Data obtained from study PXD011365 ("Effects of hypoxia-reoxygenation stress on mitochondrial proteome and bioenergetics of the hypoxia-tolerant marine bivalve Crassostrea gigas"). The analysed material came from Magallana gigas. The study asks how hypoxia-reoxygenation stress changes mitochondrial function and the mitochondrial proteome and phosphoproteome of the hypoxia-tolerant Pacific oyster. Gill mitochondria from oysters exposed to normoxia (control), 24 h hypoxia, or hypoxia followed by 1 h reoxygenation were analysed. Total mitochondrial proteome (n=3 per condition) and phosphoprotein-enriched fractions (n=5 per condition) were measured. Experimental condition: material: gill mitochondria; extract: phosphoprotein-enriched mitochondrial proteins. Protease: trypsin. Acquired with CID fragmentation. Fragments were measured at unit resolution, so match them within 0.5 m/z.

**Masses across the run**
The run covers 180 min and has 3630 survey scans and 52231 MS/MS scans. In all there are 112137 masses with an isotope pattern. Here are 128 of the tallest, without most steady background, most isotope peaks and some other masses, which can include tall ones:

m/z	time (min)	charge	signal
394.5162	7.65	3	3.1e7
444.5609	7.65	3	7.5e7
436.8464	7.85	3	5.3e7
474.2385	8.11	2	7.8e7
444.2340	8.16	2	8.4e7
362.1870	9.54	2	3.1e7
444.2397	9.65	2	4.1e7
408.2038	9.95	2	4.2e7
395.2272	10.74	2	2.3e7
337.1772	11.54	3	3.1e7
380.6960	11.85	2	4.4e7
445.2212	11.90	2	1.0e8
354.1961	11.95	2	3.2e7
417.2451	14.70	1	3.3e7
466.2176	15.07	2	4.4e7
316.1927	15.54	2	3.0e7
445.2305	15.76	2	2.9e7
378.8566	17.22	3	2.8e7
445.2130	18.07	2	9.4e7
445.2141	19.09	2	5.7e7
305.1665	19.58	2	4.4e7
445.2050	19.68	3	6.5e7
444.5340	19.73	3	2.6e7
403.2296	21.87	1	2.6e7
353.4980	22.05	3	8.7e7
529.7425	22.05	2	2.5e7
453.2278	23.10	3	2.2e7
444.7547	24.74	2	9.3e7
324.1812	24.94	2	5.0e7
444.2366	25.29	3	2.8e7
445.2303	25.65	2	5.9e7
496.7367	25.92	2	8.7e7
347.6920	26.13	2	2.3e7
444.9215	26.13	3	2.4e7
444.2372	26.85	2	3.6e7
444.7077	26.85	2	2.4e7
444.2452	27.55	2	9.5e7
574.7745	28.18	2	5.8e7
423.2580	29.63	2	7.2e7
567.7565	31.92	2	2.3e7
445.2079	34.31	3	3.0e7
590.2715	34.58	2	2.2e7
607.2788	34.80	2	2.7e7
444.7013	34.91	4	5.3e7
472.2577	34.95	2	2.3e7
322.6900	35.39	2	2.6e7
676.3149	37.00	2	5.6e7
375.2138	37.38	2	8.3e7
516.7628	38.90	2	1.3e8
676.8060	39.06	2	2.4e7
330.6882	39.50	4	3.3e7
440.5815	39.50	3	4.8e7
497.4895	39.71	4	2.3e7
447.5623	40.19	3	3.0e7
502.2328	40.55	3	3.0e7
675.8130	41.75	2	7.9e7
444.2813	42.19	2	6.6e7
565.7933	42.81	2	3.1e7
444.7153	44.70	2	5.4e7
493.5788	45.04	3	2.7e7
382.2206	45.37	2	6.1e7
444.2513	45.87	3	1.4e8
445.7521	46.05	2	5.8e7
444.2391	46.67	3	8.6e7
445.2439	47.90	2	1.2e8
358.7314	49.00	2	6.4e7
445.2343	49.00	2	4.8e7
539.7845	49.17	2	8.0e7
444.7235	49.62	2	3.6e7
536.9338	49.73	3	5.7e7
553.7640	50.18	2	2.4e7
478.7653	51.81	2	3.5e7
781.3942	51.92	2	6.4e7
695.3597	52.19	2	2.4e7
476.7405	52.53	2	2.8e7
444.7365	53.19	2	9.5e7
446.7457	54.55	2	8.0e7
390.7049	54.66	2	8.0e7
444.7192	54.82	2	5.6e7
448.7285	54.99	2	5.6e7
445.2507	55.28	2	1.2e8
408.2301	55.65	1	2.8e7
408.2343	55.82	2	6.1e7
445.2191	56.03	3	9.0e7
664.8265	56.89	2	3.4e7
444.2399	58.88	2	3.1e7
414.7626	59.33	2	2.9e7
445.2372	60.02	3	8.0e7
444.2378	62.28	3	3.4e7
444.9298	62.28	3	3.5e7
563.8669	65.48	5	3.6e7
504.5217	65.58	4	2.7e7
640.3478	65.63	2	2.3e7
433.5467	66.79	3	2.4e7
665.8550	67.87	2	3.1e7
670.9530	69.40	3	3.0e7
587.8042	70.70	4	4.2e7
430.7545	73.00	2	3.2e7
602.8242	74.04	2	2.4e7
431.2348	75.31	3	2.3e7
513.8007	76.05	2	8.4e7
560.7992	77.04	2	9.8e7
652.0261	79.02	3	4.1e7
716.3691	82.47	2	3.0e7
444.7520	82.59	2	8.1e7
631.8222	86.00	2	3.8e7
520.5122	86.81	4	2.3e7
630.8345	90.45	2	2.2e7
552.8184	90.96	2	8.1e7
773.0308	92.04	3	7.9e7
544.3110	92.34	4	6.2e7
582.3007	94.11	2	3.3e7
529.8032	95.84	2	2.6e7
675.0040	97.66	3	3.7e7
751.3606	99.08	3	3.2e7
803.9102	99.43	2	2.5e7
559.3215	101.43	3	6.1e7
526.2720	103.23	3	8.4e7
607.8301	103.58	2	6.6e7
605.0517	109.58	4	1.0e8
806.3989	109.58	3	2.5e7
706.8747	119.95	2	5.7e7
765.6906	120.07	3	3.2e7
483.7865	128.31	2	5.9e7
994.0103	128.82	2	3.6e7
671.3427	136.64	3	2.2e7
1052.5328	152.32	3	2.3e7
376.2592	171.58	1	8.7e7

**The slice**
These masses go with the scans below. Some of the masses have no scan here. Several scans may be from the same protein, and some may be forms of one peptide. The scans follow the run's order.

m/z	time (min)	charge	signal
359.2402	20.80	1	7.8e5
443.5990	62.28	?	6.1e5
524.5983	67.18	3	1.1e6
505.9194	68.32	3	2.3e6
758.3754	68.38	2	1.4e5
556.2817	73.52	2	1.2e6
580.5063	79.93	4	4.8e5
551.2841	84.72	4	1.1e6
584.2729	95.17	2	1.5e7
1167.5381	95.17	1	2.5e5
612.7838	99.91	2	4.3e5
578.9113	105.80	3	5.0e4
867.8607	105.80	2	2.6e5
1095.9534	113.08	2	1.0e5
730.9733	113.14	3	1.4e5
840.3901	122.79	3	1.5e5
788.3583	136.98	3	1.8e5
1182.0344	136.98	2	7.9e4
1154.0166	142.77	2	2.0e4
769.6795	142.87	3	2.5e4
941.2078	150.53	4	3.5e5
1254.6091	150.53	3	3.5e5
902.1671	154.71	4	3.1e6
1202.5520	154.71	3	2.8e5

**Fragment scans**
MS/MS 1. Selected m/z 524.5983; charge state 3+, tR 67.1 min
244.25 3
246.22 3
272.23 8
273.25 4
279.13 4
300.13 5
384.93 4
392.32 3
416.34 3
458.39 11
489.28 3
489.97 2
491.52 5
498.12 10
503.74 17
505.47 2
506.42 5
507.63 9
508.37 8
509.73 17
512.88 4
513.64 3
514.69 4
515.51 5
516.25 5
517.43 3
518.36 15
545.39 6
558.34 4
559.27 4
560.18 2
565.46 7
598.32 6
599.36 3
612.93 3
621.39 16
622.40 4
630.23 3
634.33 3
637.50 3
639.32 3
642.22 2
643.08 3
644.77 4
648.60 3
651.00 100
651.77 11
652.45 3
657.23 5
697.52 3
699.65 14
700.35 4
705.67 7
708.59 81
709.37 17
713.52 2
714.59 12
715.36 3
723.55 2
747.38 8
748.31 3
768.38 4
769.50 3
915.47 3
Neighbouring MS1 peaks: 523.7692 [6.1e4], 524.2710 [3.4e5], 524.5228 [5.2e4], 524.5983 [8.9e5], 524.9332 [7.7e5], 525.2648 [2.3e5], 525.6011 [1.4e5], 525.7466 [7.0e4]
Peptide call: [+57.0215]-VDGNDVFAVHNVTK
Reliability: good, 85%
Also possible: none
Source protein: 2-oxoisovalerate dehydrogenase subunit alpha (CGI_10024793, K1S4J4, Magallana gigas)
Explained peaks: y5 598.32; y6 697.52; y7 768.38; y8 915.47; y8++ 458.39; y9++ 507.63; y12++ 651.00; y13++ 708.59; b2 272.23; b5 558.34; b6 657.23; y13-H2O++ or y13-NH3++ 699.65; y5 M+1 599.36

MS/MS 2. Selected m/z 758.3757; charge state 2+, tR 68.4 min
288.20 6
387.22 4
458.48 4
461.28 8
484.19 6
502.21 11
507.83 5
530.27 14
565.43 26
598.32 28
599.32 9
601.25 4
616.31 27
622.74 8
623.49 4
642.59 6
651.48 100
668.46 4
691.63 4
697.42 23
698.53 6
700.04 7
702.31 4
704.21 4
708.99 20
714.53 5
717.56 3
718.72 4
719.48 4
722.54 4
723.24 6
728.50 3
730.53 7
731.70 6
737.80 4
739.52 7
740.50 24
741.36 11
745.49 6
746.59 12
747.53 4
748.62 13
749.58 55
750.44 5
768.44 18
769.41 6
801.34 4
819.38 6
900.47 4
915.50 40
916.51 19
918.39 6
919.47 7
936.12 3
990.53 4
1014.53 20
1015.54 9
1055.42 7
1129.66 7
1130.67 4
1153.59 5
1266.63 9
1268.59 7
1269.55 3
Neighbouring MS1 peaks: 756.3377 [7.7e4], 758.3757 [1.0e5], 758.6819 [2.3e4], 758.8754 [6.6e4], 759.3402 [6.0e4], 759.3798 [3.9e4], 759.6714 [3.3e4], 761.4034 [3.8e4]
Relative to scan 1, this peptide measures about 56.04 Da lighter. The peaks in common include that scan's y5, y6, y7, y8, y9++, y12++ and y13++. Moved by the same mass: that scan's b5 to 502.21, b6 to 601.25.
Peptide call: VDGN[+0.9840]DVFAVHNVTK
Reliability: firm, 98%
Also possible: none
Source protein: 2-oxoisovalerate dehydrogenase subunit alpha (CGI_10024793, K1S4J4, Magallana gigas)
Explained peaks: y4 461.28; y5 598.32; y6 697.42; y7 768.44; y8 915.50; y9 1014.53; y9++ 507.83; y10 1129.66; y10++ 565.43; y12++ 651.48; y13++ 708.99; b4 387.22; b5 502.21; b6 601.25; b8 819.38; b9 918.39; b10 1055.42; b12 1268.59; b5-H2O 484.19; b8-H2O 801.34; b9-H2O 900.47; p-H2O++ 749.58; y5 M+1 599.32; y6 M+1 698.53; y7 M+1 769.41; y8 M+1 916.51; y9 M+1 1015.54; y10 M+1 1130.67; b12 M+1 1269.55

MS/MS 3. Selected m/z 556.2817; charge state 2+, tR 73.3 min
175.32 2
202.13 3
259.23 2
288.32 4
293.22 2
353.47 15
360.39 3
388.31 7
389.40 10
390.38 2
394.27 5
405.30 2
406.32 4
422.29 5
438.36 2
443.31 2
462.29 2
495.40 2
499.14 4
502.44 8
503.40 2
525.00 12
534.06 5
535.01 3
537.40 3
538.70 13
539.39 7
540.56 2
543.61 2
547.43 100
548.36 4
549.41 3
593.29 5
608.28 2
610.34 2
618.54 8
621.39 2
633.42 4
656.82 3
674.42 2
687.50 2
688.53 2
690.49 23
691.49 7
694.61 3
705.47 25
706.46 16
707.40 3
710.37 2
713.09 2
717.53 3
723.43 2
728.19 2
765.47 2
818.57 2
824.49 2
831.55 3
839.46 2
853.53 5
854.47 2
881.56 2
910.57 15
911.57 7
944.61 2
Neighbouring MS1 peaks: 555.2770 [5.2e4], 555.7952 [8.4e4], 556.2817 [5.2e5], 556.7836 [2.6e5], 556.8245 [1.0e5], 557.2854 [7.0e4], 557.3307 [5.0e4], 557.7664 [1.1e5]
Peptide call: [+57.0215]-GSGYGMLTIR
Reliability: fair, 80%
Also possible: none
Source protein: 2-oxoisovalerate dehydrogenase subunit alpha (CGI_10024793, K1S4J4, Magallana gigas), if the peptide is right
Explained peaks: y2 288.32; y3 389.40; y4 502.44; y5 633.42; y6 690.49; y7 853.53; y8 910.57; b2 202.13; b4 422.29; b6 610.34; b7 723.43; b8 824.49; b7-H2O 705.47; a4 394.27; p-H2O++ 547.43; y3 M+1 390.38; y4 M+1 503.40; y6 M+1 691.49; y7 M+1 854.47; y8 M+1 911.57

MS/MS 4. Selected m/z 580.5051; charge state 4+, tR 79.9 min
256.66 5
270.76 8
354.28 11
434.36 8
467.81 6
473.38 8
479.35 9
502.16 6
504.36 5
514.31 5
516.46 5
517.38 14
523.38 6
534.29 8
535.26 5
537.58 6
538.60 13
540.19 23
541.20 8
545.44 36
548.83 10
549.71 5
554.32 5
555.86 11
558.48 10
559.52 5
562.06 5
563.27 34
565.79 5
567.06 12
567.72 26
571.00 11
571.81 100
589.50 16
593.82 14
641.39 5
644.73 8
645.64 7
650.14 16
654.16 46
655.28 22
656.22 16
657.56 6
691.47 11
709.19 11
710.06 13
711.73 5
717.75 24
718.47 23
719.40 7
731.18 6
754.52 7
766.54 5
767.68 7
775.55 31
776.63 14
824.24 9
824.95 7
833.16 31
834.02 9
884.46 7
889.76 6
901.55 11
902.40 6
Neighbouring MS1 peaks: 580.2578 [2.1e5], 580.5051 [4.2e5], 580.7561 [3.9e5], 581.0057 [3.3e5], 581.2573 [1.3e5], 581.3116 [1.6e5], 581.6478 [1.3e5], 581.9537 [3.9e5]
Peptide call: [-17.0265]-QGWWNDDQENEWKEESKK
Reliability: good, 90%
Also possible: none
Source protein: 2-oxoisovalerate dehydrogenase subunit alpha (CGI_10024793, K1S4J4, Magallana gigas)
Explained peaks: y9++ 589.50; y10++ 654.16; y12++ 775.55; y12+++ 517.38; y13++ 833.16; y13+++ 555.86; y14+++ 593.82; b9++ 571.81; y11++ or y16+++ 717.75

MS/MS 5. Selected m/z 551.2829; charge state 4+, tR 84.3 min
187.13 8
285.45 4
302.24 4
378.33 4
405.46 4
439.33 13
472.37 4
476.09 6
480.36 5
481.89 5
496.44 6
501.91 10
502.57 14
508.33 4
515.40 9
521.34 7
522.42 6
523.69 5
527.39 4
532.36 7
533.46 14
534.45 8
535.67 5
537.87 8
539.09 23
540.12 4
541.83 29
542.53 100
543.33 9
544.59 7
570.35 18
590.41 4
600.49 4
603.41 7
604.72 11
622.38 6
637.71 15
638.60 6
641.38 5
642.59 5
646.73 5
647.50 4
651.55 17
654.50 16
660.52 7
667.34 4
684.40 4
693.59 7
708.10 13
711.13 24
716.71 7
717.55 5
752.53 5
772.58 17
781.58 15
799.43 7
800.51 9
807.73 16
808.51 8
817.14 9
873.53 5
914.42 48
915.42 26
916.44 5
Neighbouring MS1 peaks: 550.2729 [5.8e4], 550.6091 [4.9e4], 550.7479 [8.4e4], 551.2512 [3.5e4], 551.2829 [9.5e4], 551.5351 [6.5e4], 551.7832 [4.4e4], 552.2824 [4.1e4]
Peptide call: no confident match

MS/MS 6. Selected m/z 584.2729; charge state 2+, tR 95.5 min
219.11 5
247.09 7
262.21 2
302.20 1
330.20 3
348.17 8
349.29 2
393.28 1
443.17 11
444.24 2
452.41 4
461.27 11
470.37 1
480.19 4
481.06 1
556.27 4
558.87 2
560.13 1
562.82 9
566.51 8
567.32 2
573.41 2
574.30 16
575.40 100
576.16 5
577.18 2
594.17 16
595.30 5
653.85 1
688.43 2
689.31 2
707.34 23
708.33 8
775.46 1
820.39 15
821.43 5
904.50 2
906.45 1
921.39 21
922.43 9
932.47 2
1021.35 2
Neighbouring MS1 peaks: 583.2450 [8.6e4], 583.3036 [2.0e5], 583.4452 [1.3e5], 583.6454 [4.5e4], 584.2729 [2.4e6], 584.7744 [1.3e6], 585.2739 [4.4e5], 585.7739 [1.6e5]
Peptide call: DMTLLNSMDK
Reliability: firm, 99%
Also possible: none
Source protein: 2-oxoisovalerate dehydrogenase subunit alpha (CGI_10024793, K1S4J4, Magallana gigas)
Explained peaks: y2 262.21; y4 480.19; y5 594.17; y6 707.34; y7 820.39; y8 921.39; b2 247.09; b3 348.17; b5 574.30; b6 688.43; b8 906.45; y8-H2O++ 452.41; b3-H2O 330.20; b4-H2O 443.17; b5-H2O 556.27; a2 219.11; b4 or y8++ 461.27; p-H2O++ 575.40; b4-H2O M+1 444.24; y4 M+1 481.06; y5 M+1 595.30; y6 M+1 708.33; y7 M+1 821.43; y8 M+1 922.43

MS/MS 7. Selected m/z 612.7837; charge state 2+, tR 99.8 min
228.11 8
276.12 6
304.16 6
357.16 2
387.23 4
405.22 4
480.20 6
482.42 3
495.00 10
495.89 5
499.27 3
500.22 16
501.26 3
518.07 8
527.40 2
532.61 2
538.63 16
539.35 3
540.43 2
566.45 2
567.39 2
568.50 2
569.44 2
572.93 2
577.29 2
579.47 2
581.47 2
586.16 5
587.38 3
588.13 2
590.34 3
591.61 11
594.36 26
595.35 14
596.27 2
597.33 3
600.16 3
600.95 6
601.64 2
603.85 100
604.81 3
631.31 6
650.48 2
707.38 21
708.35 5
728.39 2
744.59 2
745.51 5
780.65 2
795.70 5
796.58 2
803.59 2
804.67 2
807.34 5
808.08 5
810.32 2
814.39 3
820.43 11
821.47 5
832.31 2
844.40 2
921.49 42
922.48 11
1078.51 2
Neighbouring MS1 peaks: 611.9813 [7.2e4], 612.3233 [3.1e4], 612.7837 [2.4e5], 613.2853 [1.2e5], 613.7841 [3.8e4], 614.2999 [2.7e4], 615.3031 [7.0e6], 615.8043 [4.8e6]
Against scan 6, this peptide measures about 57.02 Da heavier. Recurring here: that scan's y4, y5, y6, y7 and y8. Shifted by that mass: that scan's b2 to 304.16, b3 to 405.22, b5 to 631.31, b6 to 745.51.
Peptide call: [+57.0215]-DMTLLNSMDK
Reliability: tentative, 60%
Also possible: DM[+57.0215]TLLNSMDK, speculative, 10%; D[+57.0215]MTLLNSMDK, speculative, 5%
Source protein: 2-oxoisovalerate dehydrogenase subunit alpha (CGI_10024793, K1S4J4, Magallana gigas), if the peptide is right
Explained peaks for the leading candidate: y4 480.20; y5 594.36; y6 707.38; y7 820.43; y8 921.49; b2 304.16; b3 405.22; b5 631.31; b6 745.51; b7 832.31; b9 1078.51; b3-H2O 387.23; b4-H2O 500.22; b6-NH3 728.39; b7-H2O 814.39; a2 276.12; p-H2O++ 603.85; y6 M+1 708.35; y7 M+1 821.47; y8 M+1 922.48

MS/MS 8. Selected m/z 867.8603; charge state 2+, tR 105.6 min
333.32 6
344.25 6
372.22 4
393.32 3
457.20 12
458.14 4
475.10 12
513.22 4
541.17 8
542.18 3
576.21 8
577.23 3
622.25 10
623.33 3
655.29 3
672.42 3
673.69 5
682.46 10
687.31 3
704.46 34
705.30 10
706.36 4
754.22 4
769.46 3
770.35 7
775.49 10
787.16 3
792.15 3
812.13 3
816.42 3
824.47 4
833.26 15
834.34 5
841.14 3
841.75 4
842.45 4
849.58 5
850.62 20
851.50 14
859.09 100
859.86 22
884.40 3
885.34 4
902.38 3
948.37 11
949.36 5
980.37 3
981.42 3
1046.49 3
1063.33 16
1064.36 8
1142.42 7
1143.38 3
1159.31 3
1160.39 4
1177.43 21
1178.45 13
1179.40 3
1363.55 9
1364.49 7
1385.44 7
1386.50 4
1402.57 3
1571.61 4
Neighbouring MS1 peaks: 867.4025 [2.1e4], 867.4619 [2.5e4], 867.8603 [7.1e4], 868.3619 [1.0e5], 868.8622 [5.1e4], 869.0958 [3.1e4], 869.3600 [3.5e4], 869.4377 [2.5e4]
Peptide call: QGWWNDDQENEWK
Reliability: firm, 99%
Also possible: none
Source protein: 2-oxoisovalerate dehydrogenase subunit alpha (CGI_10024793, K1S4J4, Magallana gigas)
Explained peaks: y4 576.21; y5 705.30; y6 833.26; y7 948.37; y7++ 475.10; y8 1063.33; y9 1177.43; y10 1363.55; y10++ 682.46; y11++ 775.49; b3 372.22; b6 787.16; b7 902.38; b9 1159.31; b11 1402.57; y5-H2O 687.31; y6-NH3 816.42; y9-NH3 1160.39; b4-NH3 541.17; b5-NH3 655.29; b6-NH3 770.35; b7-H2O 884.40; b7-NH3 885.34; b9-NH3 1142.42; b11-NH3 1385.44; b12-NH3 1571.61; a3 344.25; p-H2O++ 859.09; b4-NH3 M+1 542.18; y4 M+1 577.23; y5 M+1 706.36; y6 M+1 834.34; y7 M+1 949.36; y8 M+1 1064.36; b9-NH3 M+1 1143.38; y9 M+1 1178.45; y10 M+1 1364.49; b11-NH3 M+1 1386.50

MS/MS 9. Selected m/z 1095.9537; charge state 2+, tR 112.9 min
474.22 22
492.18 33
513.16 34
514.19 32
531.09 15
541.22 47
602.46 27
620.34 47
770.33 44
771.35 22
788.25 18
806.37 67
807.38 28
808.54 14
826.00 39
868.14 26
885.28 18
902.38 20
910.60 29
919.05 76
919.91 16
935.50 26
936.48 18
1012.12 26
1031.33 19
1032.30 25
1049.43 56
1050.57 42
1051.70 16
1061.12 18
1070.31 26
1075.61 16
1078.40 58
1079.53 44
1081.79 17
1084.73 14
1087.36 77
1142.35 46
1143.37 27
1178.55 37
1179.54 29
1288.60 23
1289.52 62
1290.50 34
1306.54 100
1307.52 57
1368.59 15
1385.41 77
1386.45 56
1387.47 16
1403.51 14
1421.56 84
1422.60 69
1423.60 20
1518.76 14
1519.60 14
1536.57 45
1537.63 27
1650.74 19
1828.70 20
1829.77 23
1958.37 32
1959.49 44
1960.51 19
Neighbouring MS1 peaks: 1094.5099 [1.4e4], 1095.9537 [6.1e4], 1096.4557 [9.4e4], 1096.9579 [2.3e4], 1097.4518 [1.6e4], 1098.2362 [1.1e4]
Peptide call: [-17.0265]-QGWWNDDQENEWKEESK
Reliability: firm, 99%
Also possible: none
Source protein: 2-oxoisovalerate dehydrogenase subunit alpha (CGI_10024793, K1S4J4, Magallana gigas)
Explained peaks: y4 492.18; y5 620.34; y6 806.37; y7 935.50; y8 1049.43; y9 1178.55; y10 1306.54; y11 1421.56; y12 1536.57; y13 1650.74; y13++ 826.00; y14++ 919.05; y15++ 1012.12; b4 541.22; b6 770.33; b7 885.28; b9 1142.35; b11 1385.41; b14 1828.70; y4-H2O 474.22; y10-H2O 1288.60; y11-H2O 1403.51; b7-NH3 868.14; a4 513.16; p-H2O++ 1087.36; b6 M+1 771.35; y6 M+1 807.38; y7 M+1 936.48; y8 M+1 1050.57; b9 M+1 1143.37; y9 M+1 1179.54; y10 M+1 1307.52; b11 M+1 1386.45; y11 M+1 1422.60; y12 M+1 1537.63; b14 M+1 1829.77

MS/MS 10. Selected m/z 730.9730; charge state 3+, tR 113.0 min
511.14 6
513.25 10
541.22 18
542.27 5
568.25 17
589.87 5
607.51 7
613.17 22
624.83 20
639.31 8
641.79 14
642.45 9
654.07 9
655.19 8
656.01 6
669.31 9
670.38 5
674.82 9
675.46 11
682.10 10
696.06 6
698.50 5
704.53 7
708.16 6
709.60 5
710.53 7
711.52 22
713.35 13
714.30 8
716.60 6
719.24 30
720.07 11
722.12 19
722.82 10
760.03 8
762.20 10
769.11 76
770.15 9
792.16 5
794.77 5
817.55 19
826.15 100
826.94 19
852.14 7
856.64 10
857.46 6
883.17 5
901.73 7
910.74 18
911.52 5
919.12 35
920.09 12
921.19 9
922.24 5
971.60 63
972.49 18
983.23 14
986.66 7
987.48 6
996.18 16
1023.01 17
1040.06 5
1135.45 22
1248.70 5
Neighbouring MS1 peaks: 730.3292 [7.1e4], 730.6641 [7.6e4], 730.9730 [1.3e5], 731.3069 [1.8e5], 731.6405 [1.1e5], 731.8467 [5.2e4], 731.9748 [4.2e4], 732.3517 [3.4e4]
The same neutral mass as scan 9, at another charge and at about the same time. Recurring here: that scan's b4, y13++ and y14++.
Peptide call: [-17.0265]-QGWWNDDQENEWKEESK
Reliability: good, 95%
Also possible: none
Source protein: 2-oxoisovalerate dehydrogenase subunit alpha (CGI_10024793, K1S4J4, Magallana gigas)
Explained peaks: y9++ 589.87; y10++ 654.07; y11++ 711.52; y12++ 769.11; y13++ 826.15; y14++ 919.12; y14+++ 613.17; b4 541.22; b16++ 1023.01; a4 or y12+++ 513.25; b4 M+1 542.27

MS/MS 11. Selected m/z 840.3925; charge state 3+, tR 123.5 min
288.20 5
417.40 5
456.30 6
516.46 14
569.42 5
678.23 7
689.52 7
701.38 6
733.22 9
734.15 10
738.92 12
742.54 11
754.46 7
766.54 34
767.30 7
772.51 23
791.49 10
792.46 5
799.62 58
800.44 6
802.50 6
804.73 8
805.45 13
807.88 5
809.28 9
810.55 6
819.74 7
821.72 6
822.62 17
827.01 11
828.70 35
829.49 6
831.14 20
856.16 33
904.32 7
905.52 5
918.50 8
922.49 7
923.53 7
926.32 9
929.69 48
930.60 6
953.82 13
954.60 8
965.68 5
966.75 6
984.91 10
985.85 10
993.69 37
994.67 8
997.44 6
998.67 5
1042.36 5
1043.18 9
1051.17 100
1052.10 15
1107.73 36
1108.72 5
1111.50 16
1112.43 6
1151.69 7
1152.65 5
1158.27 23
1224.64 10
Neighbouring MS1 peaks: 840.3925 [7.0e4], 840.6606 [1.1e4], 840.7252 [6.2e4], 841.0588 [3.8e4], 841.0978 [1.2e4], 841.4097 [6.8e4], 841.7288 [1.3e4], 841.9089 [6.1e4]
Peptide call: GFTLDQFINQC[+57.0215]YGNTEDVGKGR
Reliability: firm, 99%
Also possible: none
Source protein: 2-oxoisovalerate dehydrogenase subunit alpha (CGI_10024793, K1S4J4, Magallana gigas)
Explained peaks: y4 417.40; y5 516.46; y12++ 678.23; y13++ 742.54; y14++ 799.62; y15++ 856.16; y16++ 929.69; y17++ 993.69; y18++ 1051.17; y19++ 1107.73; y19+++ 738.92; y20++ 1158.27; b7 809.28; b8 922.49; b3-H2O 288.20; b18-H2O++ 1043.18; y17-NH3++ or y17-H2O++ 984.91

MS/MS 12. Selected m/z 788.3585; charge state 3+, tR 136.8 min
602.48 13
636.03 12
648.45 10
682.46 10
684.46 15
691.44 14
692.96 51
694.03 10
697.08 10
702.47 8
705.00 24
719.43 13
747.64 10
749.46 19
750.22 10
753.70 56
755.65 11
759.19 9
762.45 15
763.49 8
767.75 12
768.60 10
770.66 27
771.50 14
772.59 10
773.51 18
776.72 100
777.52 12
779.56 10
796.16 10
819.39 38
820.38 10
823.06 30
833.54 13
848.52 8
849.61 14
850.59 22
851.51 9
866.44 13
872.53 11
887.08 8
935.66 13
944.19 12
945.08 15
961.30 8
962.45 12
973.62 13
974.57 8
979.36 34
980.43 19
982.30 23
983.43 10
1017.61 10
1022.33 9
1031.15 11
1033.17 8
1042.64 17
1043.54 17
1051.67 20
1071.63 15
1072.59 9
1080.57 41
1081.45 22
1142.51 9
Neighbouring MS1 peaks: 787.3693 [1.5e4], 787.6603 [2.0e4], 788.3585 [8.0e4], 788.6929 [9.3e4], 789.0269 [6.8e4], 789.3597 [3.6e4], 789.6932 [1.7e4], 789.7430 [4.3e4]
Peptide call: [+57.0215]-GFTLDQFINQC[+57.0215]YGNTEDVGK
Reliability: tentative, 50%
Also possible: GFTLD[+57.0215]QFINQC[+57.0215]YGNTEDVGK, speculative, 5%
Source protein: 2-oxoisovalerate dehydrogenase subunit alpha (CGI_10024793, K1S4J4, Magallana gigas), if the peptide is right
Explained peaks for the leading candidate: y6 648.45; y7 762.45; y8 819.39; y9 982.30; y10 1142.51; y11++ 636.03; y12++ 692.96; y13++ 749.46; y14++ 823.06; y15++ 887.08; y18++ 1051.67; b6 719.43; b7 866.44; b8 979.36; b16++ 973.62; b17++ 1031.15; b18++ 1080.57; y7 M+1 763.49; y8 M+1 820.38; b8 M+1 980.43; y9 M+1 983.43

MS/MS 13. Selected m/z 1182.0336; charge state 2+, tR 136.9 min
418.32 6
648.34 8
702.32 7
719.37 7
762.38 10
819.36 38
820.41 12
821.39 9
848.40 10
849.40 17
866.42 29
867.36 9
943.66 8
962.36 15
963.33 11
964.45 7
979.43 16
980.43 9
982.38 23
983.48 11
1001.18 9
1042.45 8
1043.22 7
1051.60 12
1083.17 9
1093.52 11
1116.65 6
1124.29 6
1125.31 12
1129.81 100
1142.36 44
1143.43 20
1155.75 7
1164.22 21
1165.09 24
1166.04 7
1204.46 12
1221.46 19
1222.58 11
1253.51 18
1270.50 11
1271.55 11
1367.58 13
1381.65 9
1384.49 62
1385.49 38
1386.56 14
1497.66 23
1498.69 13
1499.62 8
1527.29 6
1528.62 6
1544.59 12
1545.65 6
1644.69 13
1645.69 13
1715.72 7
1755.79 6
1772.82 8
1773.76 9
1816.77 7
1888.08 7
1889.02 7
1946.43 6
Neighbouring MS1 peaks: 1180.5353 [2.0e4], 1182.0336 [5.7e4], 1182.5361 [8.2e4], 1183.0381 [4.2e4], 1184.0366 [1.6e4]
Peptide call: [+57.0215]-GFTLDQFINQC[+57.0215]YGNTEDVGK
Reliability: speculative, 35%
Also possible: none
Source protein: 2-oxoisovalerate dehydrogenase subunit alpha (CGI_10024793, K1S4J4, Magallana gigas), if the peptide is right
Explained peaks: y4 418.32; y6 648.34; y7 762.38; y8 819.36; y9 982.38; y10 1142.36; y11 1270.50; y12 1384.49; y13 1497.66; y14 1644.69; y15 1772.82; y17++ 1001.18; y18++ 1051.60; b6 719.37; b7 866.42; b8 979.43; b9 1093.52; b10 1221.46; b11 1381.65; b12 1544.59; b14 1715.72; b15 1816.77; y10-H2O 1124.29; y11-NH3 1253.51; y12-NH3 1367.58; y15-NH3 1755.79; y18-H2O++ 1042.45; b6-NH3 702.32; b7-H2O 848.40; b7-NH3 849.40; b8-NH3 962.36; b10-NH3 1204.46; y10-NH3 or y19++ 1125.31; y8 M+1 820.41; b7 M+1 867.36; b8-NH3 M+1 963.33; b8 M+1 980.43; y9 M+1 983.48; y10 M+1 1143.43; b10 M+1 1222.58; y11 M+1 1271.55; y12 M+1 1385.49; y13 M+1 1498.69; b12 M+1 1545.65; y14 M+1 1645.69; y15 M+1 1773.76

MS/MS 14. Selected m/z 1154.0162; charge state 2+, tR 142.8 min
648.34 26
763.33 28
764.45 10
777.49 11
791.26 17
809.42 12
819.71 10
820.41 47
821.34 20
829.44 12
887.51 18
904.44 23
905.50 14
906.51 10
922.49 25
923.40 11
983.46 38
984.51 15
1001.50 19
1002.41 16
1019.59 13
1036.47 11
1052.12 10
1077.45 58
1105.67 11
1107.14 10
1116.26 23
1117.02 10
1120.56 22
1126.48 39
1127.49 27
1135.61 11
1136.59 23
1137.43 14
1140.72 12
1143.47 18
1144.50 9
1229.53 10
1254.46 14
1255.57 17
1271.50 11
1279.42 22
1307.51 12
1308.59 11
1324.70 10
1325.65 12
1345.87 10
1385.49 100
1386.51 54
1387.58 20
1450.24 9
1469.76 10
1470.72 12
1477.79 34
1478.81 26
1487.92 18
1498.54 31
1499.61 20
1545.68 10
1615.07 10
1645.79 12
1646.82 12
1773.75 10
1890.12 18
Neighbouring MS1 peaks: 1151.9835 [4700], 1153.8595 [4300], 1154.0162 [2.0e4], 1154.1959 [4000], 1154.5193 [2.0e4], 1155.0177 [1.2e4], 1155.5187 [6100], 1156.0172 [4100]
Against scan 11, this peptide measures about 212.14 Da lighter. Recurring here: scan 11's b7 and b8. Shifted by that mass, divided by the ion's charge: scan 11's y17++ to 887.51 (y15++ here), y19++ to 1001.50 (y17++ here), y20++ to 1052.12 (y18++ here).
Peptide call: GFTLDQFINQC[+57.0215]YGN[+0.9840]TEDVGK
Reliability: good, 95%
Also possible: none
Source protein: 2-oxoisovalerate dehydrogenase subunit alpha (CGI_10024793, K1S4J4, Magallana gigas)
Explained peaks: y6 648.34; y7 763.33; y8 820.41; y9 983.46; y10 1143.47; y11 1271.50; y12 1385.49; y13 1498.54; y14 1645.79; y15 1773.75; y15++ 887.51; y17++ 1001.50; y18++ 1052.12; b7 809.42; b8 922.49; b9 1036.47; b11 1324.70; y10-NH3 1126.48; b8-H2O 904.44; b9-NH3 1019.59; b11-NH3 1307.51; b12-H2O 1469.76; b12-NH3 1470.72; a10 1136.59; y7 M+1 764.45; y8 M+1 821.34; b8 M+1 923.40; y9 M+1 984.51; y10-NH3 M+1 1127.49; y10 M+1 1144.50; b11-NH3 M+1 1308.59; y12 M+1 1386.51; y13 M+1 1499.61; y14 M+1 1646.82

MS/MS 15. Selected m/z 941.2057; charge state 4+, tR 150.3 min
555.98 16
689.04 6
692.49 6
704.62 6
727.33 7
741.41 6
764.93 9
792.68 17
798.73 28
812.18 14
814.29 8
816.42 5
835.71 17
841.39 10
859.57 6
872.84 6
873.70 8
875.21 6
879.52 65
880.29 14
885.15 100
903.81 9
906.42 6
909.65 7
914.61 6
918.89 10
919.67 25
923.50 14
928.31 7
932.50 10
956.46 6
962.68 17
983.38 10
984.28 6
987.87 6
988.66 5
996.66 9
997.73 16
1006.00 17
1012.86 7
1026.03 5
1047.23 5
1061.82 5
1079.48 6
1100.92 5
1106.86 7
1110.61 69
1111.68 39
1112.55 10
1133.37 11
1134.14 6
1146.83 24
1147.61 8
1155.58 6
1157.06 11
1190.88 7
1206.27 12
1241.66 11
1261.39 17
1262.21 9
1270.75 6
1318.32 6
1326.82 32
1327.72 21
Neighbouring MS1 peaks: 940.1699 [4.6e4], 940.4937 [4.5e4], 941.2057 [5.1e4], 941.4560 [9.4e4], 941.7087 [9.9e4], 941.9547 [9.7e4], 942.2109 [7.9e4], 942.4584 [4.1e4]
Peptide call: [-17.0265]-QMPVHYGSQDLHFVTISSPLATQMPQASGAAYAFK
Reliability: firm, 99%
Also possible: none
Source protein: 2-oxoisovalerate dehydrogenase subunit alpha (CGI_10024793, K1S4J4, Magallana gigas)
Explained peaks: y7 727.33; y8 814.29; y11 1110.61; y11++ 555.98; y12 1241.66; y25+++ 879.52; b12++ 689.04; b14++ 812.18; b16++ 918.89; b17++ 962.68; b18++ 1006.00; b21++ 1146.83; b21+++ 764.93; b22+++ 798.73; b23++ 1261.39; b23+++ 841.39; b24++ 1326.82; b32+++ 1133.37; b33+++ 1157.06; b34+++ 1206.27; b24+++ or y9 885.15; y11 M+1 1111.68

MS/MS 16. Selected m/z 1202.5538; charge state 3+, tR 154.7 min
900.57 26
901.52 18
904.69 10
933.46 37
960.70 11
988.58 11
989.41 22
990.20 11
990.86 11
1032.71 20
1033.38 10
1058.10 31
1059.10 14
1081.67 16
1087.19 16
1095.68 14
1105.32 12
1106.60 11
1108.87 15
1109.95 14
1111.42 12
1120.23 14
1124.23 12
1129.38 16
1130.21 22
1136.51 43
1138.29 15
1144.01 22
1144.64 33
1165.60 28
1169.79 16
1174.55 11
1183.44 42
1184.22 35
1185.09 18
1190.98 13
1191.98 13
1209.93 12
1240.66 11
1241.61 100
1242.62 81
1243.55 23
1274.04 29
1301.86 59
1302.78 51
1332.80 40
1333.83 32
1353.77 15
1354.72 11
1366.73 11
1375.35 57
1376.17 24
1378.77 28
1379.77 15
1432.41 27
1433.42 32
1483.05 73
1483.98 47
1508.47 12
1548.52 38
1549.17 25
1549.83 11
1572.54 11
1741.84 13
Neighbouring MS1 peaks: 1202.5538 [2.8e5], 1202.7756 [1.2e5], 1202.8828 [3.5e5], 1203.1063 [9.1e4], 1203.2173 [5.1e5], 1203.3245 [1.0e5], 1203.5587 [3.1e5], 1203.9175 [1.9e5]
Peptide call: ISFYMTNFGEEATHIGSASALHPEDMVFGQYR
Reliability: firm, 99%
Also possible: none
Source protein: 2-oxoisovalerate dehydrogenase subunit alpha (CGI_10024793, K1S4J4, Magallana gigas)
Explained peaks: y7 900.57; y9 1144.64; y10 1241.61; y11 1378.77; y16++ 904.69; y20++ 1108.87; y21++ 1144.01; y24++ 1301.86; y25++ 1375.35; y26++ 1432.41; y27++ 1483.05; y28++ 1548.52; y29+++ 1087.19; b15 1741.84; b22++ 1183.44; b25++ 1353.77; y19++ or b20++ 1058.10; y7 M+1 901.52; y10 M+1 1242.62; y11 M+1 1379.77

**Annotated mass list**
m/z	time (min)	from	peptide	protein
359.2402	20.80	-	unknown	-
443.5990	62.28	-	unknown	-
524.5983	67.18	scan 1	[+57.0215]-VDGNDVFAVHNVTK	2-oxoisovalerate dehydrogenase subunit alpha (K1S4J4)
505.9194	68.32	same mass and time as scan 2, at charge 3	VDGN[+0.9840]DVFAVHNVTK	2-oxoisovalerate dehydrogenase subunit alpha (K1S4J4)
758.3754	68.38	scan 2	VDGN[+0.9840]DVFAVHNVTK	2-oxoisovalerate dehydrogenase subunit alpha (K1S4J4)
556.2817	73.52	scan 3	[+57.0215]-GSGYGMLTIR (uncertain)	2-oxoisovalerate dehydrogenase subunit alpha (K1S4J4), if the peptide is right
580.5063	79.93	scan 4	[-17.0265]-QGWWNDDQENEWKEESKK	2-oxoisovalerate dehydrogenase subunit alpha (K1S4J4)
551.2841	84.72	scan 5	unknown	-
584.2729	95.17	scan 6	DMTLLNSMDK	2-oxoisovalerate dehydrogenase subunit alpha (K1S4J4)
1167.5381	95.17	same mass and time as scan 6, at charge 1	DMTLLNSMDK	2-oxoisovalerate dehydrogenase subunit alpha (K1S4J4)
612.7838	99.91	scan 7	[+57.0215]-DMTLLNSMDK (uncertain)	2-oxoisovalerate dehydrogenase subunit alpha (K1S4J4), if the peptide is right
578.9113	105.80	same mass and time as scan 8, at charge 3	QGWWNDDQENEWK	2-oxoisovalerate dehydrogenase subunit alpha (K1S4J4)
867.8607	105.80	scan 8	QGWWNDDQENEWK	2-oxoisovalerate dehydrogenase subunit alpha (K1S4J4)
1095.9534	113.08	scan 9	[-17.0265]-QGWWNDDQENEWKEESK	2-oxoisovalerate dehydrogenase subunit alpha (K1S4J4)
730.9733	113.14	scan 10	[-17.0265]-QGWWNDDQENEWKEESK	2-oxoisovalerate dehydrogenase subunit alpha (K1S4J4)
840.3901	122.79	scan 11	GFTLDQFINQC[+57.0215]YGNTEDVGKGR	2-oxoisovalerate dehydrogenase subunit alpha (K1S4J4)
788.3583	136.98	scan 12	[+57.0215]-GFTLDQFINQC[+57.0215]YGNTEDVGK (only a guess)	2-oxoisovalerate dehydrogenase subunit alpha (K1S4J4), if the peptide is right
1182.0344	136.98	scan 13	[+57.0215]-GFTLDQFINQC[+57.0215]YGNTEDVGK (only a guess)	2-oxoisovalerate dehydrogenase subunit alpha (K1S4J4), if the peptide is right
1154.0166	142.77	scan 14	GFTLDQFINQC[+57.0215]YGN[+0.9840]TEDVGK	2-oxoisovalerate dehydrogenase subunit alpha (K1S4J4)
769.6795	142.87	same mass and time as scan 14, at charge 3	GFTLDQFINQC[+57.0215]YGN[+0.9840]TEDVGK	2-oxoisovalerate dehydrogenase subunit alpha (K1S4J4)
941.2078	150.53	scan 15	[-17.0265]-QMPVHYGSQDLHFVTISSPLATQMPQASGAAYAFK	2-oxoisovalerate dehydrogenase subunit alpha (K1S4J4)
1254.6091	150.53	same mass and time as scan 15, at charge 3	[-17.0265]-QMPVHYGSQDLHFVTISSPLATQMPQASGAAYAFK	2-oxoisovalerate dehydrogenase subunit alpha (K1S4J4)
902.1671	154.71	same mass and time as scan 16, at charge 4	ISFYMTNFGEEATHIGSASALHPEDMVFGQYR	2-oxoisovalerate dehydrogenase subunit alpha (K1S4J4)
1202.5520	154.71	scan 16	ISFYMTNFGEEATHIGSASALHPEDMVFGQYR	2-oxoisovalerate dehydrogenase subunit alpha (K1S4J4)

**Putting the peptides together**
- Scans 1, 2, 4, 6, 8, 9, 10, 11, 14, 15 and 16: 9 peptides of 2-oxoisovalerate dehydrogenase subunit alpha (CGI_10024793, K1S4J4, Magallana gigas). These scans cover residues 95-104, 115-146, 155-211, 285-298 and 357-374 of its 435 residues. Scans 3, 7, 12 and 13 may belong here too.